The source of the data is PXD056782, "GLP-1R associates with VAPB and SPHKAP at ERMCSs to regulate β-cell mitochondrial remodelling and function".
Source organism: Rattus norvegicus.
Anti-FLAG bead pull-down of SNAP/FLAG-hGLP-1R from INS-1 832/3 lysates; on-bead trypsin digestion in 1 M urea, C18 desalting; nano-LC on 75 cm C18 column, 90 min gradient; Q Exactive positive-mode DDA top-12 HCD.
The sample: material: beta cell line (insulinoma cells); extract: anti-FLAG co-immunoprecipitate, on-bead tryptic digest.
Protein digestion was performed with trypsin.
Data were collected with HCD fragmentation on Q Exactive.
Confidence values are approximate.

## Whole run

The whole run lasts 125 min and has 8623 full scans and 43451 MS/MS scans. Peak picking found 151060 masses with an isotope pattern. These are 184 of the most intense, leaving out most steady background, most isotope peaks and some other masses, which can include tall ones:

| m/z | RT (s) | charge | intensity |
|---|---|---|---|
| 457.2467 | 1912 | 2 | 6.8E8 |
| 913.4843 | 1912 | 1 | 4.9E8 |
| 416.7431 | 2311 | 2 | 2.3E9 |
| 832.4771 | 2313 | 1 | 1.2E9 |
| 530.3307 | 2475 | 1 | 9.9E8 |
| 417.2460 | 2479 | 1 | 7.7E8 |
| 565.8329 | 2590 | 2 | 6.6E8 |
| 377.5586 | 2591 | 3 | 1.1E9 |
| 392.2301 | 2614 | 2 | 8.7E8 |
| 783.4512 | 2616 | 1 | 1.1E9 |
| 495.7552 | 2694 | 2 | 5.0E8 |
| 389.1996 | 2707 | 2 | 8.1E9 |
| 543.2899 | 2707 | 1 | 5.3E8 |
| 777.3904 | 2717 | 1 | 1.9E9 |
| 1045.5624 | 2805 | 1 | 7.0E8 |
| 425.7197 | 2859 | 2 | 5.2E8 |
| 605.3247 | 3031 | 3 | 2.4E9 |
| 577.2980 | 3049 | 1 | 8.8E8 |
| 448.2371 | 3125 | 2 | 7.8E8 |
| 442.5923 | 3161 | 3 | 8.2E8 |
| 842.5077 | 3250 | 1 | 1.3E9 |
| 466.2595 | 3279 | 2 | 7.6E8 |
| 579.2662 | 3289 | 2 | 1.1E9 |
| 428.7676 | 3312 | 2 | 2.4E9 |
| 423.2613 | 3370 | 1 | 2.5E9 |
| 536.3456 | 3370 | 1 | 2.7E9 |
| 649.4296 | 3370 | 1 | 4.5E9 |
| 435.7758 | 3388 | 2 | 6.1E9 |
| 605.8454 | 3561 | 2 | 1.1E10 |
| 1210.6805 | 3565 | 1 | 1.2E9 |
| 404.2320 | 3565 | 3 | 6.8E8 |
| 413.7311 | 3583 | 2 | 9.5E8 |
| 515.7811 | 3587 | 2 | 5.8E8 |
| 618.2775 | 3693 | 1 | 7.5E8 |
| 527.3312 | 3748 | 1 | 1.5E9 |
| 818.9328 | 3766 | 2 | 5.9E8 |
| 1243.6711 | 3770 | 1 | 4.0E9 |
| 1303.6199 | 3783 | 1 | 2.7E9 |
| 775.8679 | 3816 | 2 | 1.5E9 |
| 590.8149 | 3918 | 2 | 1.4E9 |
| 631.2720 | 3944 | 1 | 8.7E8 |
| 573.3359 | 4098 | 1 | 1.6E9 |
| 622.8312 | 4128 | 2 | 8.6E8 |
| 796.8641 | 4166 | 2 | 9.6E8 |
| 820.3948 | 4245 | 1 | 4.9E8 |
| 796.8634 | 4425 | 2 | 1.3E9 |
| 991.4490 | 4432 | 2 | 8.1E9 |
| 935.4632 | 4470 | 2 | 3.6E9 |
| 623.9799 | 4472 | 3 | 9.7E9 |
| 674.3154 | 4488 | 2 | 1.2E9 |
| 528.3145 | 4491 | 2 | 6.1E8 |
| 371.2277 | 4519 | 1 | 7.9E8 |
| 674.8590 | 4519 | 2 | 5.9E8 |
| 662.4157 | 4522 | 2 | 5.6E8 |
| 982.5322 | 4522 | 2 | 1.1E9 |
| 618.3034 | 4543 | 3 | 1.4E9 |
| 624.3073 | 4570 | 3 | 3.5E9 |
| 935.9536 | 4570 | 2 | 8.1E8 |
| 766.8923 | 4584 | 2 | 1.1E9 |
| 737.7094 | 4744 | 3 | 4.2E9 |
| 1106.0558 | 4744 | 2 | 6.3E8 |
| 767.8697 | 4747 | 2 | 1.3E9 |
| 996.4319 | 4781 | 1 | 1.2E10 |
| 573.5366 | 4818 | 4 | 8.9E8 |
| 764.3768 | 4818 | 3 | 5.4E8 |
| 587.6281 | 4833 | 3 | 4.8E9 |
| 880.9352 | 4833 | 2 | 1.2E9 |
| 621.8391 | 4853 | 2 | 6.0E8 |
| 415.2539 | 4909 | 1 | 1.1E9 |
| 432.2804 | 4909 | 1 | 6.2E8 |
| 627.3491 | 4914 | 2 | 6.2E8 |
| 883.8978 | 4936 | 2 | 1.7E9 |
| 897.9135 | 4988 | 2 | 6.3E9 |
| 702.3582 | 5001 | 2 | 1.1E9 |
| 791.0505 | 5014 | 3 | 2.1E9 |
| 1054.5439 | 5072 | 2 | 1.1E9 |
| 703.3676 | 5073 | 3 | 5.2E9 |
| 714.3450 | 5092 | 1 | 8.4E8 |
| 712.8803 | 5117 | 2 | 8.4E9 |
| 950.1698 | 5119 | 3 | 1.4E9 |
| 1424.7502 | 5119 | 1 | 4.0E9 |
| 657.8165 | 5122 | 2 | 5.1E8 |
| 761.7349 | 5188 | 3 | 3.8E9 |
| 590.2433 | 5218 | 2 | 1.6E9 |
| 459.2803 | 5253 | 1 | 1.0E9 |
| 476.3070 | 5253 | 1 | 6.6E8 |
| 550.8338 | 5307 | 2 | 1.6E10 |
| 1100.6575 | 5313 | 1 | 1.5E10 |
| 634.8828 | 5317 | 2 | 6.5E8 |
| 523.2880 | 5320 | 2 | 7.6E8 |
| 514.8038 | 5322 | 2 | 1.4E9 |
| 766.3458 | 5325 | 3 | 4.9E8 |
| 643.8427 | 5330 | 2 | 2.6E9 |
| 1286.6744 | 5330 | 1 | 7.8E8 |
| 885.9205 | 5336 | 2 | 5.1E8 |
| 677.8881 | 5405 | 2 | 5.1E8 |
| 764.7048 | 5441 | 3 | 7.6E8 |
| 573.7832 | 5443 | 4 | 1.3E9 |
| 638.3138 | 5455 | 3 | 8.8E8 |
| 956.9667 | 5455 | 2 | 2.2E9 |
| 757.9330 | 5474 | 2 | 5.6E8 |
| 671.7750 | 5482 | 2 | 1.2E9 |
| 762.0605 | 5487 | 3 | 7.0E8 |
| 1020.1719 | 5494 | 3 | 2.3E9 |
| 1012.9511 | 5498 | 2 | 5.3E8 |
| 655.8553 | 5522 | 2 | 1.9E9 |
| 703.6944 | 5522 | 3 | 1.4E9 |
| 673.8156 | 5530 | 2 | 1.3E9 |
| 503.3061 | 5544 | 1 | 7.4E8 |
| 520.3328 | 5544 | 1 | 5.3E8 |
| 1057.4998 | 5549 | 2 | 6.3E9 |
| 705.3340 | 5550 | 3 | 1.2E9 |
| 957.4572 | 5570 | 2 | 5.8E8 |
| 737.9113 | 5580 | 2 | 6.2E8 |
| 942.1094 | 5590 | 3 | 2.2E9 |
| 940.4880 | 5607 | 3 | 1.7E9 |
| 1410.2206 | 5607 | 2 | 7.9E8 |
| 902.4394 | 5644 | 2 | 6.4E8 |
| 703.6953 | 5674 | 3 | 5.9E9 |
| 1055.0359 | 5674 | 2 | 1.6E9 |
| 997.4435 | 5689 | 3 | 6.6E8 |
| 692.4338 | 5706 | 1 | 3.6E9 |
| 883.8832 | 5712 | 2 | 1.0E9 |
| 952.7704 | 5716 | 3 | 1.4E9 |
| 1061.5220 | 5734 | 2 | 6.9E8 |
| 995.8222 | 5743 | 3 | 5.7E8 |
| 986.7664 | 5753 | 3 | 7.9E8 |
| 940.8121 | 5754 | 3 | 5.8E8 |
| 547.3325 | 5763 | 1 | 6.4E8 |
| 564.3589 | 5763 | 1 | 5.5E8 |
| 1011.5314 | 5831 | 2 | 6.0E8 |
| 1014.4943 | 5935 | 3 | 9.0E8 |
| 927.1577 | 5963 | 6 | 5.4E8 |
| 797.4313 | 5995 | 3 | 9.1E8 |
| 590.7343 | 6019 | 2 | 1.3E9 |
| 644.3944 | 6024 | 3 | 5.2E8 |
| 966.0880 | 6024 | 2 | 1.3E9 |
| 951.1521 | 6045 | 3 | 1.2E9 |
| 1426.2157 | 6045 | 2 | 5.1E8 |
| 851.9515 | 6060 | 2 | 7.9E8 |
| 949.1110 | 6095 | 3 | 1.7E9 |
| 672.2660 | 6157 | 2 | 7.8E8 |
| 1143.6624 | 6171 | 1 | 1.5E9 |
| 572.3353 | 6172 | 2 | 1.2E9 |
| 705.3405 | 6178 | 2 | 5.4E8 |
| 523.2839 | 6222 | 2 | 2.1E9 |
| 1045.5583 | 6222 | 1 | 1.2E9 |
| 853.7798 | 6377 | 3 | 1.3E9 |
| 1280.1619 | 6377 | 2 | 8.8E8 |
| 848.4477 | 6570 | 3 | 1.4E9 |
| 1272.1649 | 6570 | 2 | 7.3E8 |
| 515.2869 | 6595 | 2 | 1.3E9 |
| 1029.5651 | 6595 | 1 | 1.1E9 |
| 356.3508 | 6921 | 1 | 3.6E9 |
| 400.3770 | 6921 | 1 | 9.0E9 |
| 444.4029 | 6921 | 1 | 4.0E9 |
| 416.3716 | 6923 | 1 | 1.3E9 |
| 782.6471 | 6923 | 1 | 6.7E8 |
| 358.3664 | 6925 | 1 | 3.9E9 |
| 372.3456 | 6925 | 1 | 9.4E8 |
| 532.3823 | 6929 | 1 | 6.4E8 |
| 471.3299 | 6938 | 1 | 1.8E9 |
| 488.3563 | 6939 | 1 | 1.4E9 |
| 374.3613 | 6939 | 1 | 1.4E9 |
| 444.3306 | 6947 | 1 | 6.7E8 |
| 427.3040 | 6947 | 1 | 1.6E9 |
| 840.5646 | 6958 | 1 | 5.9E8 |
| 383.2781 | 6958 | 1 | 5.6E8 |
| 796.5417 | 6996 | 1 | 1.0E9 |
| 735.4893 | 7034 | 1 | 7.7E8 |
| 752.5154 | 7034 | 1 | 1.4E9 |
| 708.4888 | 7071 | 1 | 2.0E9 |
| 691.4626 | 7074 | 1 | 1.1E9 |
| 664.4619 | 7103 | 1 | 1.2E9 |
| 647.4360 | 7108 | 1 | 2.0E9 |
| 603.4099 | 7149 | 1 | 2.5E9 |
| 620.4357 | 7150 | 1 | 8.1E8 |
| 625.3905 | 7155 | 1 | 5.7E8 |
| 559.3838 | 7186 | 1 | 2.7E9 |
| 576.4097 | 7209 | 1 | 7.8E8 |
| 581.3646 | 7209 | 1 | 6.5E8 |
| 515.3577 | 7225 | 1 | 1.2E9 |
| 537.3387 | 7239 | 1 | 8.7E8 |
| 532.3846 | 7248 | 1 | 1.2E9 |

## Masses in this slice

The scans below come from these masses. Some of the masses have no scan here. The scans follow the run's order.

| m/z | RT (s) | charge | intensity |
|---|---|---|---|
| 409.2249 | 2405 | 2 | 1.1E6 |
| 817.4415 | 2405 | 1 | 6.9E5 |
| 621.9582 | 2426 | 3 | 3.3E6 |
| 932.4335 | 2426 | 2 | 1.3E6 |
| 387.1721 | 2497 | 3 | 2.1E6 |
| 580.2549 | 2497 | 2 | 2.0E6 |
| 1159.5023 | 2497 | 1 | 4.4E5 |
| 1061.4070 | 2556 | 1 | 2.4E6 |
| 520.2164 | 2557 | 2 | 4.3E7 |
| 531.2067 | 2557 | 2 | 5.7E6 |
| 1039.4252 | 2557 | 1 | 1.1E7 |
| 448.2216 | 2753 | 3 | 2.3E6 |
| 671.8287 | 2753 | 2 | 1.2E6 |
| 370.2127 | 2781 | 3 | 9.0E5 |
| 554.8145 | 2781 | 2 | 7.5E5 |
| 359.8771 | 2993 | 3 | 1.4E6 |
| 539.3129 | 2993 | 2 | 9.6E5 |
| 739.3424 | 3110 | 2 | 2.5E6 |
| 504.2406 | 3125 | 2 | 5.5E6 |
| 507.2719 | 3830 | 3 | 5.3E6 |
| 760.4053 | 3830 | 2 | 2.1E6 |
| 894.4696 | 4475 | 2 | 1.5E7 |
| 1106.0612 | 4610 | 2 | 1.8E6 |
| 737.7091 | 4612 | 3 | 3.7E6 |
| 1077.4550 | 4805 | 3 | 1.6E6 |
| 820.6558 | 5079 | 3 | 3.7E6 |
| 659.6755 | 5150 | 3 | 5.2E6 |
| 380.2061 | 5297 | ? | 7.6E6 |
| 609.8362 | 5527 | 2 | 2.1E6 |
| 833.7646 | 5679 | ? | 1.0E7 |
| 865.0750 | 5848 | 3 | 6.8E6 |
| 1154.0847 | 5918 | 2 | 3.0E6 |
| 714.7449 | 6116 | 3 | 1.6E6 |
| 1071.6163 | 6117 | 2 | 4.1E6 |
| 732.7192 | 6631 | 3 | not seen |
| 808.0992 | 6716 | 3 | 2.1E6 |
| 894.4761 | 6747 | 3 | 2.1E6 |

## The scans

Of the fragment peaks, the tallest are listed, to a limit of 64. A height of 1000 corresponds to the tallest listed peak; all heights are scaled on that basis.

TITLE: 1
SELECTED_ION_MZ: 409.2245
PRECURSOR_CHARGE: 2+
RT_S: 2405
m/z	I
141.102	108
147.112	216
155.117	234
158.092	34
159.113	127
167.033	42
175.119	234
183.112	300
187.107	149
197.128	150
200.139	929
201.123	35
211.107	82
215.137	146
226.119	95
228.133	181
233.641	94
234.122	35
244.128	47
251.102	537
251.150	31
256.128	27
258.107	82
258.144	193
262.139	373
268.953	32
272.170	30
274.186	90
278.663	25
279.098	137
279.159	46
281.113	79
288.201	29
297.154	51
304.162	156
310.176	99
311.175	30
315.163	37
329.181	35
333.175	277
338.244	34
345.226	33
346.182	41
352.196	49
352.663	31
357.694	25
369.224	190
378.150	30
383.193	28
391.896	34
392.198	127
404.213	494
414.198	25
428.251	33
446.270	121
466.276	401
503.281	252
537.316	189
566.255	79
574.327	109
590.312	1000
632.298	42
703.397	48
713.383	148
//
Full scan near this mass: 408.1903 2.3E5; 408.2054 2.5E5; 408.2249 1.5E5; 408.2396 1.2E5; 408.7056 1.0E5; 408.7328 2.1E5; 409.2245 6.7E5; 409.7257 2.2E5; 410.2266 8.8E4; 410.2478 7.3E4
Proposed peptide: NLSVAADK - 0.99
Labelled peaks:
y1: 147.11
internal SV-CO: 159.11
internal LS-H2O: 183.11
internal SV: 187.11
a2: 200.14
internal LS: 201.12
b2-NH3: 211.11
b2: 228.13
y2-H2O: 244.13
internal AAD: 258.11
internal SVA: 258.14
y2: 262.14
b3-H2O: 297.15
b3: 315.16
internal SVAA: 329.18
y3: 333.18
y4: 404.21
y5: 503.28
y6: 590.31
y7: 703.40

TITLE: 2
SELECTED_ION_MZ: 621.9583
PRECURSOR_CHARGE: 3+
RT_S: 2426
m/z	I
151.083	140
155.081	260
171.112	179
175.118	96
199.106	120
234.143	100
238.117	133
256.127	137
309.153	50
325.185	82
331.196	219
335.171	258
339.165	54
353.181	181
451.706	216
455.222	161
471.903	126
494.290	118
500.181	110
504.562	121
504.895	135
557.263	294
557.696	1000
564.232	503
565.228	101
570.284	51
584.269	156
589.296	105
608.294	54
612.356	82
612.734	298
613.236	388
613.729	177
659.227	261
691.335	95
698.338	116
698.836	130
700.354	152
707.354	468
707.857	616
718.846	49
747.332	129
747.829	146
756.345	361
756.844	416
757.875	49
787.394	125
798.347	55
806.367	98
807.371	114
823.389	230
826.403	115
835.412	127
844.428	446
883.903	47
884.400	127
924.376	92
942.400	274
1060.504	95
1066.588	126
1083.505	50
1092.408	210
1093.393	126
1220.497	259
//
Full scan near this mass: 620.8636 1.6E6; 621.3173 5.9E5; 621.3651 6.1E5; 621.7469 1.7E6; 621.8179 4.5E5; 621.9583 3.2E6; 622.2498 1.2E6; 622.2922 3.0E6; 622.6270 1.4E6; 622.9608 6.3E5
Proposed peptide: PGPTPSATNVGSSGRS[Phospho]PSK - 0.85; else PGPTPSATNVGSS[Phospho]GRSPSK - 0.10
The fragments leave the site open.
Labelled peaks for the leading candidate:
b2: 155.08
y2: 234.14
internal GPT-H2O: 238.12
internal GPT: 256.13
a4: 325.19
y3: 331.20
b4-H2O: 335.17
b4: 353.18
internal PSATNV: 570.28
precursor-H3PO4 3+: 589.30
b8-H2O: 691.34
y15-H3PO4 2+: 707.35
y15-H3PO4 2+ 13C: 707.86
y15-H2O 2+: 747.33
y15-NH3 2+: 747.83
y15 2+: 756.35
y15 2+ 13C: 756.84
y16-H3PO4 2+: 757.88
y7: 798.35
b9-NH3: 806.37
b9: 823.39
y9-H3PO4: 844.43
y18 2+: 883.90
y9: 942.40

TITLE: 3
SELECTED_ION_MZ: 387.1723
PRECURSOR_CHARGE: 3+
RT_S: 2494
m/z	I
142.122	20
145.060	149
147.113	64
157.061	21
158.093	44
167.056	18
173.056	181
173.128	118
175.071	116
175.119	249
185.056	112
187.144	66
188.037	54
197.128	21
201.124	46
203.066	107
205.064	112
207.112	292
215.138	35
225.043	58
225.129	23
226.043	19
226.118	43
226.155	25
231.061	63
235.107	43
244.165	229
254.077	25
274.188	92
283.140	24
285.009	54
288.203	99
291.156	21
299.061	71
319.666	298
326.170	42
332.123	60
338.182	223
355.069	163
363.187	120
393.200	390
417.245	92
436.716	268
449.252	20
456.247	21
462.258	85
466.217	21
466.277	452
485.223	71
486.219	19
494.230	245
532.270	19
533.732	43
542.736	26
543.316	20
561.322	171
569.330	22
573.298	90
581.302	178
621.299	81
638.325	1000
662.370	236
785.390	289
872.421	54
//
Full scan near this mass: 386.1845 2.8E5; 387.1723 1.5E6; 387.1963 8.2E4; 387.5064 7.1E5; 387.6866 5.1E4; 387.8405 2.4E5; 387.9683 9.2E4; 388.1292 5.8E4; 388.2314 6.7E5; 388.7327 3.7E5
Proposed peptide: GDDSFGDKYR - 0.99
Labelled peaks:
a2: 145.06
y1-NH3: 158.09
b2: 173.06
internal DS-CO: 175.07
y1: 175.12
internal DS-H2O: 185.06
internal DS: 203.07
internal SF-CO: 207.11
y3-NH3 2+: 225.13
internal DD: 231.06
internal SF: 235.11
y4 2+: 291.16
y5 2+: 319.67
y2: 338.18
y6 2+: 393.20
y7 2+: 436.72
y3-NH3: 449.25
y3: 466.28
y8-H2O 2+: 485.22
y8 2+: 494.23
y9-H2O 2+: 542.74
y4: 581.30
y5-NH3: 621.30
y5: 638.33
y6: 785.39
y7: 872.42

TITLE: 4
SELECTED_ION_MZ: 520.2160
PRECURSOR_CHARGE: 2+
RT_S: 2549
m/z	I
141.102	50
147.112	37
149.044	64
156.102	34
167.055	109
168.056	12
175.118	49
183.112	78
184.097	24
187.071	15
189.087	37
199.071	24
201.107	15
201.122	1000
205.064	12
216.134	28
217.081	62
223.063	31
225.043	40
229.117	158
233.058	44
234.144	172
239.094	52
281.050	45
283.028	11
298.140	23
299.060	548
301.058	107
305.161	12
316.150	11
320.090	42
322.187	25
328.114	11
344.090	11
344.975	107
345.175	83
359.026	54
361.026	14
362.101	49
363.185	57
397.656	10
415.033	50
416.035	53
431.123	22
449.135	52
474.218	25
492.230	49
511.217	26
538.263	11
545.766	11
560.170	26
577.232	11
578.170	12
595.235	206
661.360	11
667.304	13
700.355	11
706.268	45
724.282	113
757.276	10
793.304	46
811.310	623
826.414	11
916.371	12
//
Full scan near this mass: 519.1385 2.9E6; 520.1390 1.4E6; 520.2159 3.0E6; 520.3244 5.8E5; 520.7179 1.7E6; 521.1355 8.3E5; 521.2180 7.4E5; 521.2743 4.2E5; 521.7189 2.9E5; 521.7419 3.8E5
Proposed peptide: DLSECEESK - 0.99
Labelled peaks:
y1: 147.11
internal SE-CO: 189.09
internal SE-H2O: 199.07
a2: 201.12
internal EC-CO: 205.06
y2-H2O: 216.13
internal SE: 217.08
b2: 229.12
internal EC: 233.06
y2: 234.14
b3-H2O: 298.14
b3: 316.15
internal SEC: 320.09
internal ECE-H2O: 344.09
y3-H2O: 345.18
internal ECE: 362.10
y3: 363.19
internal SECE: 449.14
y4-H2O: 474.22
y4: 492.23
precursor-H2O 2+: 511.22
y5-H2O: 577.23
y5: 595.24
y6-H2O: 706.27
y6: 724.28
y7-H2O: 793.30
y7: 811.31

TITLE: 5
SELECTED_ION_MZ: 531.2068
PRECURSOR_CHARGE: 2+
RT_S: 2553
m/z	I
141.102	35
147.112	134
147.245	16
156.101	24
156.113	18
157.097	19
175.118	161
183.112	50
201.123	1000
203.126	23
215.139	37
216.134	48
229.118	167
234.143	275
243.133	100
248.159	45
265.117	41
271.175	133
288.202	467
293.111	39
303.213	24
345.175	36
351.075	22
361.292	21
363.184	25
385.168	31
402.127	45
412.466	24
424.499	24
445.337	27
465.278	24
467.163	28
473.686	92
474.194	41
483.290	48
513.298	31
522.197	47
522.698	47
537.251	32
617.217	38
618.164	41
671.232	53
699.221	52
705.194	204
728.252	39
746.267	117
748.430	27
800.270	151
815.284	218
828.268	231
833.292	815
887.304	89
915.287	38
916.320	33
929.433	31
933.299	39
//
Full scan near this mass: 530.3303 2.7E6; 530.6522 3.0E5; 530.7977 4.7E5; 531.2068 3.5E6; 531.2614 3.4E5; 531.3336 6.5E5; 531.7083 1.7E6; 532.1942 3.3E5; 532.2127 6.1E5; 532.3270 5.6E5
Compared with scan 4, this peptide measures about 21.98 Da heavier. Recurring here: that scan's b2, y1, y2 and y3. Moved by the same mass: that scan's y5 to 617.22, y6 to 746.27, y7 to 833.29.
Proposed peptide: DLSECEESK with a sodium ion in place of a proton (+21.982 Da) (unlocalised) - 0.90
Labelled peaks:
y1: 147.11
a2: 201.12
y2-H2O: 216.13
b2: 229.12
y2: 234.14
y3-H2O: 345.18
y3: 363.18
y8 2+: 473.69
precursor-H2O 2+: 522.20
precursor-NH3 2+: 522.70
y5: 617.22
a6: 671.23
b6: 699.22
y6-H2O: 728.25
y6: 746.27
a7: 800.27
y7-H2O: 815.28
b7: 828.27
y7: 833.29
a8: 887.30
b8: 915.29

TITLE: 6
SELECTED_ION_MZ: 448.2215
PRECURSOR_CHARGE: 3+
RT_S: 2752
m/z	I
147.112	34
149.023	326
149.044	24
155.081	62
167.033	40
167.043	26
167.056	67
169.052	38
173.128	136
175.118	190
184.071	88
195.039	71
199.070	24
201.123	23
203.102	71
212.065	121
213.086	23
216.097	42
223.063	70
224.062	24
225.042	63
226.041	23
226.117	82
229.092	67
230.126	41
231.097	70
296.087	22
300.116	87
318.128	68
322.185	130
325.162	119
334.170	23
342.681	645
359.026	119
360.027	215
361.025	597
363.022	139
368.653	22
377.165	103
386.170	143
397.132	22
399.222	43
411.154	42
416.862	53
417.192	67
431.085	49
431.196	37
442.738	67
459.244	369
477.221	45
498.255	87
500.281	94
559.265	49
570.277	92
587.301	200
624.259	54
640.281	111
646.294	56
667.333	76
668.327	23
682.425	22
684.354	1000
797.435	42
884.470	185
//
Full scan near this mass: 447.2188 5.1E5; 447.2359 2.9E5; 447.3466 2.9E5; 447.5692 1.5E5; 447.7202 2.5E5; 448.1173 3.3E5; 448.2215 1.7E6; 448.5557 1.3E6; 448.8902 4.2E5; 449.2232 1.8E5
Proposed peptide: NNTESLPQHFR - 0.99
Labelled peaks:
internal SL-CO: 173.13
y1: 175.12
internal SL: 201.12
internal TE-CO: 203.10
b2-NH3: 212.07
internal TE-H2O: 213.09
internal NT: 216.10
internal PQ: 226.12
b2: 229.09
y3 2+: 230.13
internal TE: 231.10
internal TES-H2O: 300.12
internal TES: 318.13
y2: 322.19
y5-NH3 2+: 334.17
y5 2+: 342.68
y6 2+: 399.22
y7 2+: 442.74
y3: 459.24
y8-H2O 2+: 498.26
y4-NH3: 570.28
y4: 587.30
y5-NH3: 667.33
y5: 684.35
y6: 797.44
y7: 884.47

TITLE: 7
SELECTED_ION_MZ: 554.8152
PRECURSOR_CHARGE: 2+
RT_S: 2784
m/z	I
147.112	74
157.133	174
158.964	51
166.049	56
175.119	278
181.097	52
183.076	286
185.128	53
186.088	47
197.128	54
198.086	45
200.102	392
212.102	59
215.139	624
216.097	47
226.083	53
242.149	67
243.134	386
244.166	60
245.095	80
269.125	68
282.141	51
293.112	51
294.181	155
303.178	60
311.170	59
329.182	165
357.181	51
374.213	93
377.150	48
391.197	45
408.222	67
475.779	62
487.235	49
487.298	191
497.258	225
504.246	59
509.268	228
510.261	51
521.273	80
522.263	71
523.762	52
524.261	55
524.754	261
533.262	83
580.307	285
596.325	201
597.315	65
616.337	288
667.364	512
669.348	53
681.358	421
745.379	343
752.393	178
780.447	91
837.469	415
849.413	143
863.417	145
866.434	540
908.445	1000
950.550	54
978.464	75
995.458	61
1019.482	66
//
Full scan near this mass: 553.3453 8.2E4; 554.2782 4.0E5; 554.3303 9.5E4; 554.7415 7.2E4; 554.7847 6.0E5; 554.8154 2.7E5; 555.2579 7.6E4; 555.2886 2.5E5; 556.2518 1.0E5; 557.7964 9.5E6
Proposed peptide: SALGIAVHQGR - 0.99
Labelled peaks:
y1: 175.12
internal ALG: 242.15
a3: 244.17
b4-H2O: 311.17
b4: 329.18
y9 2+: 475.78
y4: 497.26
y5: 596.33
y6: 667.36
y7: 780.45
y8: 837.47
y9: 950.55
Probably co-isolated: LENATATNFK (2+), giving y1 147.11, b2 243.13, y2 294.18, y3 408.22, y4 509.27, y5 580.31, y6 681.36, y7 752.39, y8 866.43

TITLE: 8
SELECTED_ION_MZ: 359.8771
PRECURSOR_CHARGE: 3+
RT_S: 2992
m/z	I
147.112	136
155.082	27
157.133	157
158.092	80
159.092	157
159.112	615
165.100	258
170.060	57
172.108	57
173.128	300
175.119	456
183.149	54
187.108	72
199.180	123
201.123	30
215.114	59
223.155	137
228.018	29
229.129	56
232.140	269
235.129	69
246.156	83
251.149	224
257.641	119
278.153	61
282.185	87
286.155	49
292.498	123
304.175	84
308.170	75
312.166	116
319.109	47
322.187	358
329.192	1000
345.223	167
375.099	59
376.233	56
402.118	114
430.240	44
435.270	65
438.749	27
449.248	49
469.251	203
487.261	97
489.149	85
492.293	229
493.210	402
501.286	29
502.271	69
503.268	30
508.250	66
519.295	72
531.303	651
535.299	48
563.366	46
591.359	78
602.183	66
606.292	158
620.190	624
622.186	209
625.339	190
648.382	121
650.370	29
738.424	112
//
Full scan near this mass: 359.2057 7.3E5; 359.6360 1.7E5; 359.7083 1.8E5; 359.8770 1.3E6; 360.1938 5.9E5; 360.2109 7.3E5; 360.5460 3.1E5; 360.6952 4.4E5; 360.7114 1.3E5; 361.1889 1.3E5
Proposed peptide: AIHLGVGTPGR - 0.99
Labelled peaks:
internal PG: 155.08
a2: 157.13
y1-NH3: 158.09
y3 2+: 165.10
y1: 175.12
y2-NH3: 215.11
internal IH-CO: 223.16
y2: 232.14
y5-H2O 2+: 235.13
internal IH: 251.15
b3-H2O: 304.18
internal HLG: 308.17
y3-NH3: 312.17
b3: 322.19
y3: 329.19
y4: 430.24
b4: 435.27
y5-H2O: 469.25
y5: 487.26
b5: 492.29
a6: 563.37
b6: 591.36
y7-H2O: 625.34
b7: 648.38
y8-H2O: 738.42

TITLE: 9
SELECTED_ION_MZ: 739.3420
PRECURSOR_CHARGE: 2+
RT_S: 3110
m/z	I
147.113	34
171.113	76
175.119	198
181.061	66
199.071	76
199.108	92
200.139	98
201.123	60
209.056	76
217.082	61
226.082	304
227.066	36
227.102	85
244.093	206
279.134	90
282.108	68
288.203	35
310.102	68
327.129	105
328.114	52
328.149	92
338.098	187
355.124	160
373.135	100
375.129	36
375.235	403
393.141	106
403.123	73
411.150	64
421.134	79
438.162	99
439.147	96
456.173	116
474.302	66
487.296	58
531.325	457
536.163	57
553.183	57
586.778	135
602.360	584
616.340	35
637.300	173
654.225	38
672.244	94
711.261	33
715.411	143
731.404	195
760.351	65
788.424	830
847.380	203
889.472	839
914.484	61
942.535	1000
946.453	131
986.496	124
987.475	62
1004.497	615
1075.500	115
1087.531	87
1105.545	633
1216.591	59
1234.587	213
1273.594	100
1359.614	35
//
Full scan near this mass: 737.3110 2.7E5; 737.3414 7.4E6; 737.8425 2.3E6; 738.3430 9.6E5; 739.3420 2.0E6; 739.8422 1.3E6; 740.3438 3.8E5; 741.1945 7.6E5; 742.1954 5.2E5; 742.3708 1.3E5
Proposed peptide: ENETDTGEAGVSLR - 0.99
Labelled peaks:
y1: 175.12
internal TD-H2O: 199.07
internal SL: 201.12
internal TD: 217.08
b2-H2O: 226.08
b2-NH3: 227.07
b2: 244.09
y2: 288.20
b3-H2O: 355.12
b3: 373.14
y3: 375.24
b4-H2O: 456.17
y4: 474.30
y5: 531.33
y6: 602.36
b6-H2O: 672.24
y7: 731.40
y8: 788.42
y9: 889.47
y10-H2O: 986.50
y10-NH3: 987.48
y10: 1004.50
y11-H2O: 1087.53
y11: 1105.55
y12: 1234.59

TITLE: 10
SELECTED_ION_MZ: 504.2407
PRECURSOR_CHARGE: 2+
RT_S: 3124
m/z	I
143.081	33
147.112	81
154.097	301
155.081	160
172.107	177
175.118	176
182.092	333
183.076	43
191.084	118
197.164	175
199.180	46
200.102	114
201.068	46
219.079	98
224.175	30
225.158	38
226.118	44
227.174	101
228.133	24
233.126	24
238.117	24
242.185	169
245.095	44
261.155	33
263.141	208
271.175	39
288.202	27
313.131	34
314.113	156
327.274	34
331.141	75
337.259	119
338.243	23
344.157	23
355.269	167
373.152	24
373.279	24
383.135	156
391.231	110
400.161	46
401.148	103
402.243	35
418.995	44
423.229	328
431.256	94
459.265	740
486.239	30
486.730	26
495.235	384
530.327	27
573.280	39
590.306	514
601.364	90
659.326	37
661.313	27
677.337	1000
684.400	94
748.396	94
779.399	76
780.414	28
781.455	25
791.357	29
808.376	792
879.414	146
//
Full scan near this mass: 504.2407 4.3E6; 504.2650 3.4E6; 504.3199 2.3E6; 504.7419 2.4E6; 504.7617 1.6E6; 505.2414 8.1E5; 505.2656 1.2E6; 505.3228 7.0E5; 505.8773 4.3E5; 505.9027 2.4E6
Proposed peptide: QAMSMGNLR - 0.99
Labelled peaks:
a2: 172.11
y1: 175.12
b2-H2O: 182.09
b2-NH3: 183.08
internal MS-CO: 191.08
b2: 200.10
internal MS-H2O: 201.07
internal MS: 219.08
internal NL: 228.13
y2-NH3: 271.18
y2: 288.20
b3-H2O: 313.13
b3-NH3: 314.11
b3: 331.14
b4-H2O: 400.16
b4-NH3: 401.15
y3: 402.24
y4: 459.27
precursor-H2O 2+: 495.24
y5-NH3: 573.28
y5: 590.31
y6-H2O: 659.33
y6: 677.34
y7-NH3: 791.36
y7: 808.38
y8: 879.41

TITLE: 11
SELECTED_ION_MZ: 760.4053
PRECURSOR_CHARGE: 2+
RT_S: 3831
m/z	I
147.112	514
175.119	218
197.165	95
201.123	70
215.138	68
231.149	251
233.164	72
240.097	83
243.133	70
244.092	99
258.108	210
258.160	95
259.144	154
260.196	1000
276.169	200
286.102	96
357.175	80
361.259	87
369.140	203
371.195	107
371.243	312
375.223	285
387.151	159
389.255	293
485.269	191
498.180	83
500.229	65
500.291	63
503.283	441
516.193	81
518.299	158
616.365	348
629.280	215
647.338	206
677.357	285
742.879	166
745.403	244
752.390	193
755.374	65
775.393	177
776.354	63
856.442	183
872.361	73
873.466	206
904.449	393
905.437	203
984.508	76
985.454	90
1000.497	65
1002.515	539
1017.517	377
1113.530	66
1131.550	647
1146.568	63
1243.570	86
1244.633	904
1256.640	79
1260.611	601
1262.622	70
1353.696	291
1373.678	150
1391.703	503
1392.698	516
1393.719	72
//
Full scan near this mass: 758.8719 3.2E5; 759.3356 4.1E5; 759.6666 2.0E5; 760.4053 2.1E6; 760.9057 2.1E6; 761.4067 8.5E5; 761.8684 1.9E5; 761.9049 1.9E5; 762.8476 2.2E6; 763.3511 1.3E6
Proposed peptide: KFLEEQEIQDLK - 0.99
Labelled peaks:
y1: 147.11
internal LE-CO: 215.14
internal EQ-H2O: 240.10
internal LE: 243.13
internal QD: 244.09
internal EQ: 258.11
b2-H2O: 258.16
b2-NH3: 259.14
y2: 260.20
b2: 276.17
internal IQD: 357.18
a3: 361.26
internal EEQ-H2O: 369.14
b3-H2O: 371.24
y3: 375.22
internal EEQ: 387.15
b3: 389.26
y4-H2O: 485.27
b4-H2O: 500.29
y4: 503.28
internal EEQE: 516.19
b4: 518.30
y5: 616.37
b5: 647.34
y6: 745.40
b6: 775.39
y7-NH3: 856.44
y7: 873.47
b7: 904.45
y8-H2O: 984.51
b8-NH3: 1000.50
y8: 1002.52
b8: 1017.52
y9-H2O: 1113.53
y9: 1131.55
b10-NH3: 1243.57
y10: 1244.63
b10: 1260.61
b11: 1373.68
y11: 1391.70
y11 13C: 1392.70

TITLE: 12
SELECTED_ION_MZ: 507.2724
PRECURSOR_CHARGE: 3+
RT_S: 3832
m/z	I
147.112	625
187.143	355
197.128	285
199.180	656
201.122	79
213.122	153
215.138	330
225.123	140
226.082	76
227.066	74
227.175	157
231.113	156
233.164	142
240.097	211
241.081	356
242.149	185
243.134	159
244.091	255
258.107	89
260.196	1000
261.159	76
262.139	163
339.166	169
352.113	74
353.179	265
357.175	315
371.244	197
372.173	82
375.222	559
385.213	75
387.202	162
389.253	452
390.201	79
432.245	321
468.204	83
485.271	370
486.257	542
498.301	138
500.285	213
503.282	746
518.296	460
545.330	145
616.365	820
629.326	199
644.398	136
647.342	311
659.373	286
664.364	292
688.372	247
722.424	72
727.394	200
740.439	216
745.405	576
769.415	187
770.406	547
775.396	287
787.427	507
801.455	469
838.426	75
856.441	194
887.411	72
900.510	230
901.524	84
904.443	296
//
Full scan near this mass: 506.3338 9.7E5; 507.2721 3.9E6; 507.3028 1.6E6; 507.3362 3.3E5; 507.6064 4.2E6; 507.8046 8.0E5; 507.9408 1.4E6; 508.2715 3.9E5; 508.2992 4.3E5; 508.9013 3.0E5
Same neutral mass as scan 11, in a different charge state and at about the same time. Recurring here: scan 11's b6, b7, y1, y2, y3, y4, y5 and y6.
Proposed peptide: KFLEEQEIQDLK - 0.99
Labelled peaks:
y1: 147.11
internal LE-CO: 215.14
internal LE-H2O: 225.12
internal FL-CO: 233.16
internal EQ-H2O: 240.10
internal IQ: 242.15
internal LE: 243.13
internal QD: 244.09
internal EQ: 258.11
y2: 260.20
internal FL: 261.16
internal IQD: 357.18
b3-H2O: 371.24
internal LEE: 372.17
y3: 375.22
b3: 389.25
internal FLE: 390.20
y4-H2O: 485.27
y4-NH3: 486.26
b4-H2O: 500.29
y4: 503.28
b4: 518.30
y5: 616.37
b5-H2O: 629.33
b5: 647.34
y6-H2O: 727.39
y6: 745.41
b6: 775.40
y7-NH3: 856.44
b7-NH3: 887.41
b7: 904.44

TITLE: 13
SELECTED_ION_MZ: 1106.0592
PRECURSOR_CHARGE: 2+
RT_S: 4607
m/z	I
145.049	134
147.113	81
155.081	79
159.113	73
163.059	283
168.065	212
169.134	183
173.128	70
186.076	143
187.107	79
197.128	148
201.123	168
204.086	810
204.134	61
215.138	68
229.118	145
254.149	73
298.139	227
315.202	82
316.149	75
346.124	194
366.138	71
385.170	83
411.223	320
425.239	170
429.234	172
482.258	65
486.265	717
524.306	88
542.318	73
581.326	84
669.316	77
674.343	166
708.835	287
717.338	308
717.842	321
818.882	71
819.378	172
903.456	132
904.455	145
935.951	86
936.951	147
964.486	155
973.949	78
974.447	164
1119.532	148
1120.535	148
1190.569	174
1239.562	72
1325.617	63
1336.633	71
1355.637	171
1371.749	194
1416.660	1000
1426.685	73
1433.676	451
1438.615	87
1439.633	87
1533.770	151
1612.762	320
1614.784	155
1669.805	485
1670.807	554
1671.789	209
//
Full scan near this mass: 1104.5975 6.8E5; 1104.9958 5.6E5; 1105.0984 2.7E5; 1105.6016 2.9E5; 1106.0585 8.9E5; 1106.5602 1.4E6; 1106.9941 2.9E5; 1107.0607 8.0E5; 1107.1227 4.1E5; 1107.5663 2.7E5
Proposed peptide: LDVTLGPVPEASETQSTPQNK - 0.99
Labelled peaks:
y1: 147.11
a2: 201.12
b2: 229.12
internal GPV: 254.15
internal PEA: 298.14
internal DVT: 316.15
internal PEAS: 385.17
b4-H2O: 411.22
b4: 429.23
y4: 486.27
b5-H2O: 524.31
b5: 542.32
b6-H2O: 581.33
y6: 674.34
y13 2+: 708.84
y8: 903.46
y8 13C: 904.46
y10: 1119.53
y10 13C: 1120.54
y11: 1190.57
y13: 1416.66
y16: 1669.81
y16 13C: 1670.81

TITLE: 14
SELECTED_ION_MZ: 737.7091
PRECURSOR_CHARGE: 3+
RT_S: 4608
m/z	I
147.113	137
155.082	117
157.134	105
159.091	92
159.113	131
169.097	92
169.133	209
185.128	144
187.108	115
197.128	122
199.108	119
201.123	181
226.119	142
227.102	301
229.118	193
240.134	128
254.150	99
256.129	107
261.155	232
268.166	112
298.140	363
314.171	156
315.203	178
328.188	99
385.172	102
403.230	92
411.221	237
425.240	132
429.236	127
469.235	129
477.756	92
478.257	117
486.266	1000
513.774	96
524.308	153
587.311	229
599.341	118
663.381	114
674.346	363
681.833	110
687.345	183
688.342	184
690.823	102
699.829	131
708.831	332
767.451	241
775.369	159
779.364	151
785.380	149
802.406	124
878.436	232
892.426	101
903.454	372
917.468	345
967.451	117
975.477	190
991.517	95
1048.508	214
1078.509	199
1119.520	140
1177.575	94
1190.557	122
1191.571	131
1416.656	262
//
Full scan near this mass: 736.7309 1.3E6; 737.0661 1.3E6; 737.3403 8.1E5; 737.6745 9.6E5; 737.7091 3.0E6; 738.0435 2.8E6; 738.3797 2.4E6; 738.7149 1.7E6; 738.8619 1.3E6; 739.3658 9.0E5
Same neutral mass as scan 13, in a different charge state and at about the same time. Shared peaks include that scan's y1, y4, y6, y8, y10, y11, y13 and y13 2+.
Proposed peptide: LDVTLGPVPEASETQSTPQNK - 0.99
Labelled peaks:
y1: 147.11
internal GP: 155.08
internal PV-CO: 169.13
internal PV: 197.13
internal TP: 199.11
a2: 201.12
internal PQ: 226.12
internal PE: 227.10
b2: 229.12
internal GPV: 254.15
y2: 261.16
internal LGP: 268.17
internal PEA: 298.14
b3: 328.19
internal PEAS: 385.17
b4-H2O: 411.22
b4: 429.24
y4-NH3: 469.24
y4: 486.27
b5-H2O: 524.31
y5: 587.31
b6: 599.34
y6: 674.35
y13-H2O 2+: 699.83
y13 2+: 708.83
y7-NH3: 785.38
y7: 802.41
y8: 903.45
y10: 1119.52
y11: 1190.56
y11 13C: 1191.57
y13: 1416.66

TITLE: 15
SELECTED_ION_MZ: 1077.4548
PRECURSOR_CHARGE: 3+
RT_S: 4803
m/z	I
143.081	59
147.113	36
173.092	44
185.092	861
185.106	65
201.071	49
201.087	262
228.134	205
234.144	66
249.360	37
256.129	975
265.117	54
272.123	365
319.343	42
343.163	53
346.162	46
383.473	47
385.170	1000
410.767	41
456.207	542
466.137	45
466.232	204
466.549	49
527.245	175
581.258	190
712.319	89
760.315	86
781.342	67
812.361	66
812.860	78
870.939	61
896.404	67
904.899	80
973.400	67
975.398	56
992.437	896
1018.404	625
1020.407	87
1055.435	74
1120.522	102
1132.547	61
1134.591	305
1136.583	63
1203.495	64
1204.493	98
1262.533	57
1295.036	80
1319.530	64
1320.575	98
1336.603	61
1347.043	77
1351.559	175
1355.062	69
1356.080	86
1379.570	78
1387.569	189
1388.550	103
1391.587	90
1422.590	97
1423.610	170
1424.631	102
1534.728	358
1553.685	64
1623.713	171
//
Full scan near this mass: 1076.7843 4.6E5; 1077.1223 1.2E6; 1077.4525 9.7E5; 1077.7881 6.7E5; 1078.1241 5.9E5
Proposed peptide: [Acetyl]-AAAEAANCIM[Oxidation]EVSCGQAESSEKPNAEDMTSK - 0.99
Labelled peaks:
internal AA: 143.08
y1: 147.11
internal AE-CO: 173.09
b2: 185.09
internal AE: 201.09
a3: 228.13
y2: 234.14
b3: 256.13
internal AAE: 272.12
internal AAEA: 343.16
b4: 385.17
b5: 456.21
y4: 466.23
b6: 527.25
y5: 581.26
y13 2+: 712.32
y7: 781.34
y15 2+: 812.36
y15 2+ 13C: 812.86
y17 2+: 904.90
y9-NH3: 975.40
y9: 992.44
y10: 1120.52
y12: 1336.60
y26-NH3 2+: 1379.57
y15: 1623.71

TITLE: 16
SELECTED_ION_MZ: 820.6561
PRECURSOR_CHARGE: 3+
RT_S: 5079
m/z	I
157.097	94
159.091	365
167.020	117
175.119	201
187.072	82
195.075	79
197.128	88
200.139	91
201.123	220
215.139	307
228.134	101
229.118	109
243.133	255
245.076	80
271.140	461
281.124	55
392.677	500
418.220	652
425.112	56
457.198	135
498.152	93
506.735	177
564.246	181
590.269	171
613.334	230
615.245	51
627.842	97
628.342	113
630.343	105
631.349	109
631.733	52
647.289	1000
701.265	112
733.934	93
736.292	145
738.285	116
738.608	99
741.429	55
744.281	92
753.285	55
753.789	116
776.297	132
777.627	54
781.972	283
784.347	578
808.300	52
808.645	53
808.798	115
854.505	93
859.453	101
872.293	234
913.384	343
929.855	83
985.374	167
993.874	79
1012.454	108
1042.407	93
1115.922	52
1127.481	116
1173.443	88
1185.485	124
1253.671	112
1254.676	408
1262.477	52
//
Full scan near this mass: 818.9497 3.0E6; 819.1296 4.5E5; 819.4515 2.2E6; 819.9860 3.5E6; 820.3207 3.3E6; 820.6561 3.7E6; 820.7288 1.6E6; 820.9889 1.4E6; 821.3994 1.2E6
Proposed peptide: NPCGEEDLEGWCDVEHGGDGWR - 0.90
Labelled peaks:
imm(W): 159.09
y1: 175.12
internal GE: 187.07
b2-NH3: 195.08
internal DL-CO: 201.12
internal LE-CO: 215.14
internal DL: 229.12
internal LE: 243.13
internal ED: 245.08
y7 2+: 392.68
y3: 418.22
y8 2+: 457.20
y9 2+: 506.74
y10 2+: 564.25
y5: 590.27
y6: 647.29
y7: 784.35
y8: 913.38
y9: 1012.45
y20-H2O 2+: 1115.92
y10: 1127.48
y21 2+: 1173.44

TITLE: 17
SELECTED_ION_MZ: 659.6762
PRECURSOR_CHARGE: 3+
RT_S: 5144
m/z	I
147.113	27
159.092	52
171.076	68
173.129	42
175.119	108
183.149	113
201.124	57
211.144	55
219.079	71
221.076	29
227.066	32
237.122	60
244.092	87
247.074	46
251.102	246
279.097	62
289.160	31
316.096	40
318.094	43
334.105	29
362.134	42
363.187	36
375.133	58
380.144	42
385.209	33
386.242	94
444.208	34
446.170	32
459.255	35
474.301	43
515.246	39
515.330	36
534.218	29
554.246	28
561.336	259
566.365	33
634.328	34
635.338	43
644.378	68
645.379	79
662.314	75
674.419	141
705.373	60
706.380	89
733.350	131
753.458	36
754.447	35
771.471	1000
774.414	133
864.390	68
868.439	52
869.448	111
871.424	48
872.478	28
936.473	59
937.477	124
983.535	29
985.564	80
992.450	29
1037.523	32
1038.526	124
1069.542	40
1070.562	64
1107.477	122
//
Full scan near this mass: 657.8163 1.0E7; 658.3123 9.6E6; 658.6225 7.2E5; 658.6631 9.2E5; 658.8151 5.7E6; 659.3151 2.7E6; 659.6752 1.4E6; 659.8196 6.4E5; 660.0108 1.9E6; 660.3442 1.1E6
Proposed peptide: AKDEAFAMQDVPLSSIVR - 0.99
Labelled peaks:
internal LS-CO: 173.13
y1: 175.12
internal PL-CO: 183.15
internal LS: 201.12
internal PL: 211.14
internal QD: 244.09
internal MQD: 375.13
internal PLSS: 385.21
y7 2+: 386.24
b4: 444.21
internal AMQD: 446.17
y4: 474.30
b5: 515.25
b10 2+: 554.25
y5: 561.34
b6: 662.31
y6: 674.42
b7: 733.35
y7-H2O: 753.46
y7-NH3: 754.45
y7: 771.47
b8: 864.39
y9: 985.56
b9: 992.45
b10: 1107.48

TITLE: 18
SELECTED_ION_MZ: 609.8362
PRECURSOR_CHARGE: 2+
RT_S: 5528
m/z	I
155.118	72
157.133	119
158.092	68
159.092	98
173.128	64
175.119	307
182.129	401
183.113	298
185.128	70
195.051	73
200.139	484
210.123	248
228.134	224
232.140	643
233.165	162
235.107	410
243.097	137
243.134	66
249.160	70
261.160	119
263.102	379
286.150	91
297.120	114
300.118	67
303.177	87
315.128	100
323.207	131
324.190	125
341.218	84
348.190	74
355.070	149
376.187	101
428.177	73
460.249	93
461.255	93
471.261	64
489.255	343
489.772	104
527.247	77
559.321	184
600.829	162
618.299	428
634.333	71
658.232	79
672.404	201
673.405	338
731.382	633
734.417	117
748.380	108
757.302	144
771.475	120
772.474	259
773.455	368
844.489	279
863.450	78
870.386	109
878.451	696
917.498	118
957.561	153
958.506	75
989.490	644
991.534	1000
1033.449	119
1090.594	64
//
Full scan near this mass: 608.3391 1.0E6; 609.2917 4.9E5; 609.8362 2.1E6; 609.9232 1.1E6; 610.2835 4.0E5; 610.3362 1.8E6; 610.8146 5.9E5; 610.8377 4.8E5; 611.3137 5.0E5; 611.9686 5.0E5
Proposed peptide: QVLFLEWQR - 0.99
Labelled peaks:
y1-NH3: 158.09
imm(W): 159.09
y1: 175.12
a2: 200.14
b2-H2O: 210.12
b2: 228.13
internal LF-CO: 233.17
internal LE: 243.13
internal LF: 261.16
y2-NH3: 286.15
y2: 303.18
b3-H2O: 323.21
b3-NH3: 324.19
b3: 341.22
b4-NH3: 471.26
y3: 489.26
precursor-H2O 2+: 600.83
y4: 618.30
y5: 731.38
y6: 878.45
y7: 991.53
y8: 1090.59

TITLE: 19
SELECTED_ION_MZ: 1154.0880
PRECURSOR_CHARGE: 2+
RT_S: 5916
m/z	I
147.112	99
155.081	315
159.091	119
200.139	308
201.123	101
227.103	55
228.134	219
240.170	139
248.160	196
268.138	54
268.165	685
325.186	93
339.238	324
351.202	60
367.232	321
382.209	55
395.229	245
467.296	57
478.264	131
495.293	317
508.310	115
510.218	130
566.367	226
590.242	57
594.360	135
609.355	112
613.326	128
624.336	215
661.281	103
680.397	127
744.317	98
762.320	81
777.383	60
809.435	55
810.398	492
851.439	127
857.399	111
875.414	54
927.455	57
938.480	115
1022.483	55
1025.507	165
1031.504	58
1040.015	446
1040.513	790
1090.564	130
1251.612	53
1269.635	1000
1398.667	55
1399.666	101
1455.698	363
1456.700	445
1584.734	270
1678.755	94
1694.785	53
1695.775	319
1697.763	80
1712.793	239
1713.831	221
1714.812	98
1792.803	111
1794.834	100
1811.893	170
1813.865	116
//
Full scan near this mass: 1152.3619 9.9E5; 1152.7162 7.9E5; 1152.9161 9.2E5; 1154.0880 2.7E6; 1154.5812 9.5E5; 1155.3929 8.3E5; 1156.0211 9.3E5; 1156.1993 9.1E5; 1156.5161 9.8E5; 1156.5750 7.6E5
Proposed peptide: unassigned

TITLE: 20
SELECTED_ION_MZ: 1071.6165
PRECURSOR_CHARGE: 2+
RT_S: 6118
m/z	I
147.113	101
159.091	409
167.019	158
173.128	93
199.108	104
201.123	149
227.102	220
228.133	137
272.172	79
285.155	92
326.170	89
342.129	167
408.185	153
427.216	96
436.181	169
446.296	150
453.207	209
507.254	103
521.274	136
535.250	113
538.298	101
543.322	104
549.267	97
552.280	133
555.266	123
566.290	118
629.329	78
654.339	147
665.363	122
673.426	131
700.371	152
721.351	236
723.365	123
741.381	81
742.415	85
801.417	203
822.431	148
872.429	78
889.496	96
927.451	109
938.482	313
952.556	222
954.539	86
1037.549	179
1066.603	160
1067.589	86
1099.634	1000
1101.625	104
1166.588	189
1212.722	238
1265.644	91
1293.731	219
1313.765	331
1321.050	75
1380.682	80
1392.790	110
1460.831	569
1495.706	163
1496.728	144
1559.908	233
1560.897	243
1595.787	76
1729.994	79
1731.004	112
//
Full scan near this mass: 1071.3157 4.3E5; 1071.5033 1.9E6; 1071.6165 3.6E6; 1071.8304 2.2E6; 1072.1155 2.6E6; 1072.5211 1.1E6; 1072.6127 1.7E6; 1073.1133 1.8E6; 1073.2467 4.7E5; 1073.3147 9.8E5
Proposed peptide: LNGQGLVFTLPLTDQVSVIK - 0.99
Labelled peaks:
y1: 147.11
b2: 228.13
b3: 285.16
internal PLTD: 427.22
y4: 446.30
b5-NH3: 453.21
b6-NH3: 566.29
b7-NH3: 665.36
y6: 673.43
y8: 889.50
y10: 1099.63
y11: 1212.72
y12: 1313.77
y13: 1460.83
y14: 1559.91
y16: 1729.99
y16 13C: 1731.00

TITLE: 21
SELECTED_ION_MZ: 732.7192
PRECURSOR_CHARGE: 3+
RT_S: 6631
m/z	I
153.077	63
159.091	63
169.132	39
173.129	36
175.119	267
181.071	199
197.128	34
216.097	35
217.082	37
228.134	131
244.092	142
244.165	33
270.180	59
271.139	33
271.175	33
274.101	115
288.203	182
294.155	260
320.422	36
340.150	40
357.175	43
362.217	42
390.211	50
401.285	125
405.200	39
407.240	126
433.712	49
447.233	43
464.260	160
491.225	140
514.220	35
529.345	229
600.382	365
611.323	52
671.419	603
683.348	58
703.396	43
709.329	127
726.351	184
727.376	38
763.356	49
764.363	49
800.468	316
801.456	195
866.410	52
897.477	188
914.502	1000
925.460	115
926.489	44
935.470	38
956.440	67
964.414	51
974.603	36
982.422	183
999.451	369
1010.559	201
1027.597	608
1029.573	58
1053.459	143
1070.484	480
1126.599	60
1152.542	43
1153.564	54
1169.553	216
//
Proposed peptide: [Carbamyl]-HILGFDTGDAVLNEAAQILR - 0.90
Labelled peaks:
a1: 153.08
y1: 175.12
b1: 181.07
internal NE-CO: 216.10
internal DT: 217.08
internal LN: 228.13
internal NE: 244.09
internal AAQ: 271.14
y2-NH3: 271.18
internal DTG: 274.10
y2: 288.20
b2: 294.16
internal LNE: 357.18
y3: 401.29
b7-H2O 2+: 405.20
b3: 407.24
b8-H2O 2+: 433.71
b4: 464.26
b9-H2O 2+: 491.23
y4: 529.35
y5: 600.38
b5: 611.32
y6: 671.42
b6: 726.35
y14-NH3 2+: 727.38
b14 2+: 763.36
y7: 800.47
b8-H2O: 866.41
y8-NH3: 897.48
y8: 914.50
b9: 999.45
y9-NH3: 1010.56
y9: 1027.60
b10: 1070.48
b11: 1169.55

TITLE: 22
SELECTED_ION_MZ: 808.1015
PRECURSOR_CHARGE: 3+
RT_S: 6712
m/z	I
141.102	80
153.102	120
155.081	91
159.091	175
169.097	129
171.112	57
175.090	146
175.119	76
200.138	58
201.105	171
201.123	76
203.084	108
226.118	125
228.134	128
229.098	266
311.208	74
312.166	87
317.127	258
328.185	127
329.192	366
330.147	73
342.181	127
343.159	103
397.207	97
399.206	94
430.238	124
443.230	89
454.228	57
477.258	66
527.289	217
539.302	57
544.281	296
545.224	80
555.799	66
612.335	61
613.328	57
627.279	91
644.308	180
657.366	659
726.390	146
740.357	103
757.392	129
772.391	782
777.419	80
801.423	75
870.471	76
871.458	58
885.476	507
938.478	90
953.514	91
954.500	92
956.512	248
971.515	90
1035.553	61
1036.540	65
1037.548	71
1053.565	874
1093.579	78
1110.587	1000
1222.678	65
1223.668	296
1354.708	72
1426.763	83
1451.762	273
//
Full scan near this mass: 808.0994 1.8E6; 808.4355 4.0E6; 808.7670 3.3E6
Proposed peptide: AMNLDVLLTPMLGPALDLNTPGR - 0.99
Labelled peaks:
internal PA-CO: 141.10
internal GP: 155.08
internal PA: 169.10
internal LG: 171.11
a2: 175.09
y1: 175.12
internal NL-CO: 200.14
internal PM-CO: 201.11
b2: 203.08
internal GPA: 226.12
internal NL: 228.13
internal PM: 229.10
y3-NH3: 312.17
b3: 317.13
internal LDV: 328.19
y3: 329.19
internal TPM: 330.15
internal PML: 342.18
internal NLD: 343.16
internal PALD: 397.21
internal PMLG: 399.21
y4: 430.24
internal LTPM: 443.23
y10 2+: 527.29
y5: 544.28
y11 2+: 555.80
y12 2+: 612.34
b6-NH3: 627.28
b6: 644.31
y6: 657.37
y14 2+: 726.39
b7-NH3: 740.36
b7: 757.39
y7: 772.39
b8: 870.47
y8: 885.48
b9-H2O: 953.51
b9-NH3: 954.50
y9: 956.51
b9: 971.52
y10-H2O: 1035.55
y10-NH3: 1036.54
y10-NH3 13C: 1037.55
y10: 1053.57
y11: 1110.59
y12: 1223.67
y13: 1354.71
y14: 1451.76

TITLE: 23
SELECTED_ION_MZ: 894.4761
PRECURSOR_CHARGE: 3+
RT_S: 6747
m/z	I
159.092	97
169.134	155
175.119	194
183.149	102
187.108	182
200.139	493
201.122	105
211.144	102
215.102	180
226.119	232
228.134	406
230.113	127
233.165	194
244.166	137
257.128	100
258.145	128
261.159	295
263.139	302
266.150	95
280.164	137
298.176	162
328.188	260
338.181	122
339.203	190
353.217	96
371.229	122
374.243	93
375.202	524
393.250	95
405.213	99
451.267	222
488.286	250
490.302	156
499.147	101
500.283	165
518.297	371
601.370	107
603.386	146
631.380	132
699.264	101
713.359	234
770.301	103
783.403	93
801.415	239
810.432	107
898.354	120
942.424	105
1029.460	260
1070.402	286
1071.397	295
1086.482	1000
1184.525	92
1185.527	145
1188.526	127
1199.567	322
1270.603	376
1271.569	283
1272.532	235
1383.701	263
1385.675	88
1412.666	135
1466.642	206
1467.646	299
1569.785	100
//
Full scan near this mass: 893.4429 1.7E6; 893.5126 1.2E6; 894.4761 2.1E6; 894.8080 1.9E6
Proposed peptide: NIFILGDPQLSVIALGSNDFDIYR selected as M+1 - 0.98
Labelled peaks:
y1: 175.12
a2: 200.14
b2: 228.13
internal LGS: 258.15
y2: 338.18
internal PQL: 339.20
internal SVIA: 371.23
internal IFI: 374.24
b3: 375.20
y3: 451.27
b4: 488.29
b5: 601.37
y5: 713.36
y7: 942.42
y8: 1029.46
y9: 1086.48
y10: 1199.57
y11: 1270.60
y14: 1569.79

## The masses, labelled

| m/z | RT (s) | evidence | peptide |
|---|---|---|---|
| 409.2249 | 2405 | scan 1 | NLSVAADK |
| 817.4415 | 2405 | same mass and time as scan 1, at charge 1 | NLSVAADK |
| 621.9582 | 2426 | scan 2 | PGPTPSATNVGSSGRS[Phospho]PSK (site uncertain) |
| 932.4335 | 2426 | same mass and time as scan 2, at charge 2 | PGPTPSATNVGSSGRS[Phospho]PSK (site uncertain) |
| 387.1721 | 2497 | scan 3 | GDDSFGDKYR |
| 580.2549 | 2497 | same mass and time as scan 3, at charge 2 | GDDSFGDKYR |
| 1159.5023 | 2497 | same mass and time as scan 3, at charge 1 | GDDSFGDKYR |
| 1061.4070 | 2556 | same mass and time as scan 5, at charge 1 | DLSECEESK plus a sodium ion in place of a proton (+21.982 Da), site not determined |
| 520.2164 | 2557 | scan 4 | DLSECEESK |
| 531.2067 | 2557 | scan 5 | DLSECEESK with a sodium ion in place of a proton (+21.982 Da); the site is not settled |
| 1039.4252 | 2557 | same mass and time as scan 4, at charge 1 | DLSECEESK |
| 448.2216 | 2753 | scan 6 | NNTESLPQHFR |
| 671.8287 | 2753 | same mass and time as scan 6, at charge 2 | NNTESLPQHFR |
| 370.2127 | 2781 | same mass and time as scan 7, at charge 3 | SALGIAVHQGR |
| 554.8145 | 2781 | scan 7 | SALGIAVHQGR |
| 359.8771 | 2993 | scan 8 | AIHLGVGTPGR |
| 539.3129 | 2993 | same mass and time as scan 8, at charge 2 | AIHLGVGTPGR |
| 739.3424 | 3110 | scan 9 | ENETDTGEAGVSLR |
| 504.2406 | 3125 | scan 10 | QAMSMGNLR |
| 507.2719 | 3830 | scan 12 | KFLEEQEIQDLK |
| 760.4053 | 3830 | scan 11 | KFLEEQEIQDLK |
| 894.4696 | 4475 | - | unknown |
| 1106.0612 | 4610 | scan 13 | LDVTLGPVPEASETQSTPQNK |
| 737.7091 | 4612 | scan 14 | LDVTLGPVPEASETQSTPQNK |
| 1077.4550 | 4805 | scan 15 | [Acetyl]-AAAEAANCIM[Oxidation]EVSCGQAESSEKPNAEDMTSK |
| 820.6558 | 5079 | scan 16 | NPCGEEDLEGWCDVEHGGDGWR |
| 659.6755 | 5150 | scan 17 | AKDEAFAMQDVPLSSIVR |
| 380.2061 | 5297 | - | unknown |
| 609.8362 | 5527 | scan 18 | QVLFLEWQR |
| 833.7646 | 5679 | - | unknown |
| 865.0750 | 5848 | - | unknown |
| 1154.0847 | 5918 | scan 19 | unknown |
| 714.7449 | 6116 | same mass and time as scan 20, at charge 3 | LNGQGLVFTLPLTDQVSVIK |
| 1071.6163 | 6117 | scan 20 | LNGQGLVFTLPLTDQVSVIK |
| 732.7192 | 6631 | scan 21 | [Carbamyl]-HILGFDTGDAVLNEAAQILR |
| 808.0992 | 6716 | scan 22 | AMNLDVLLTPMLGPALDLNTPGR |
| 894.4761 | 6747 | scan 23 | NIFILGDPQLSVIALGSNDFDIYR selected as M+1 |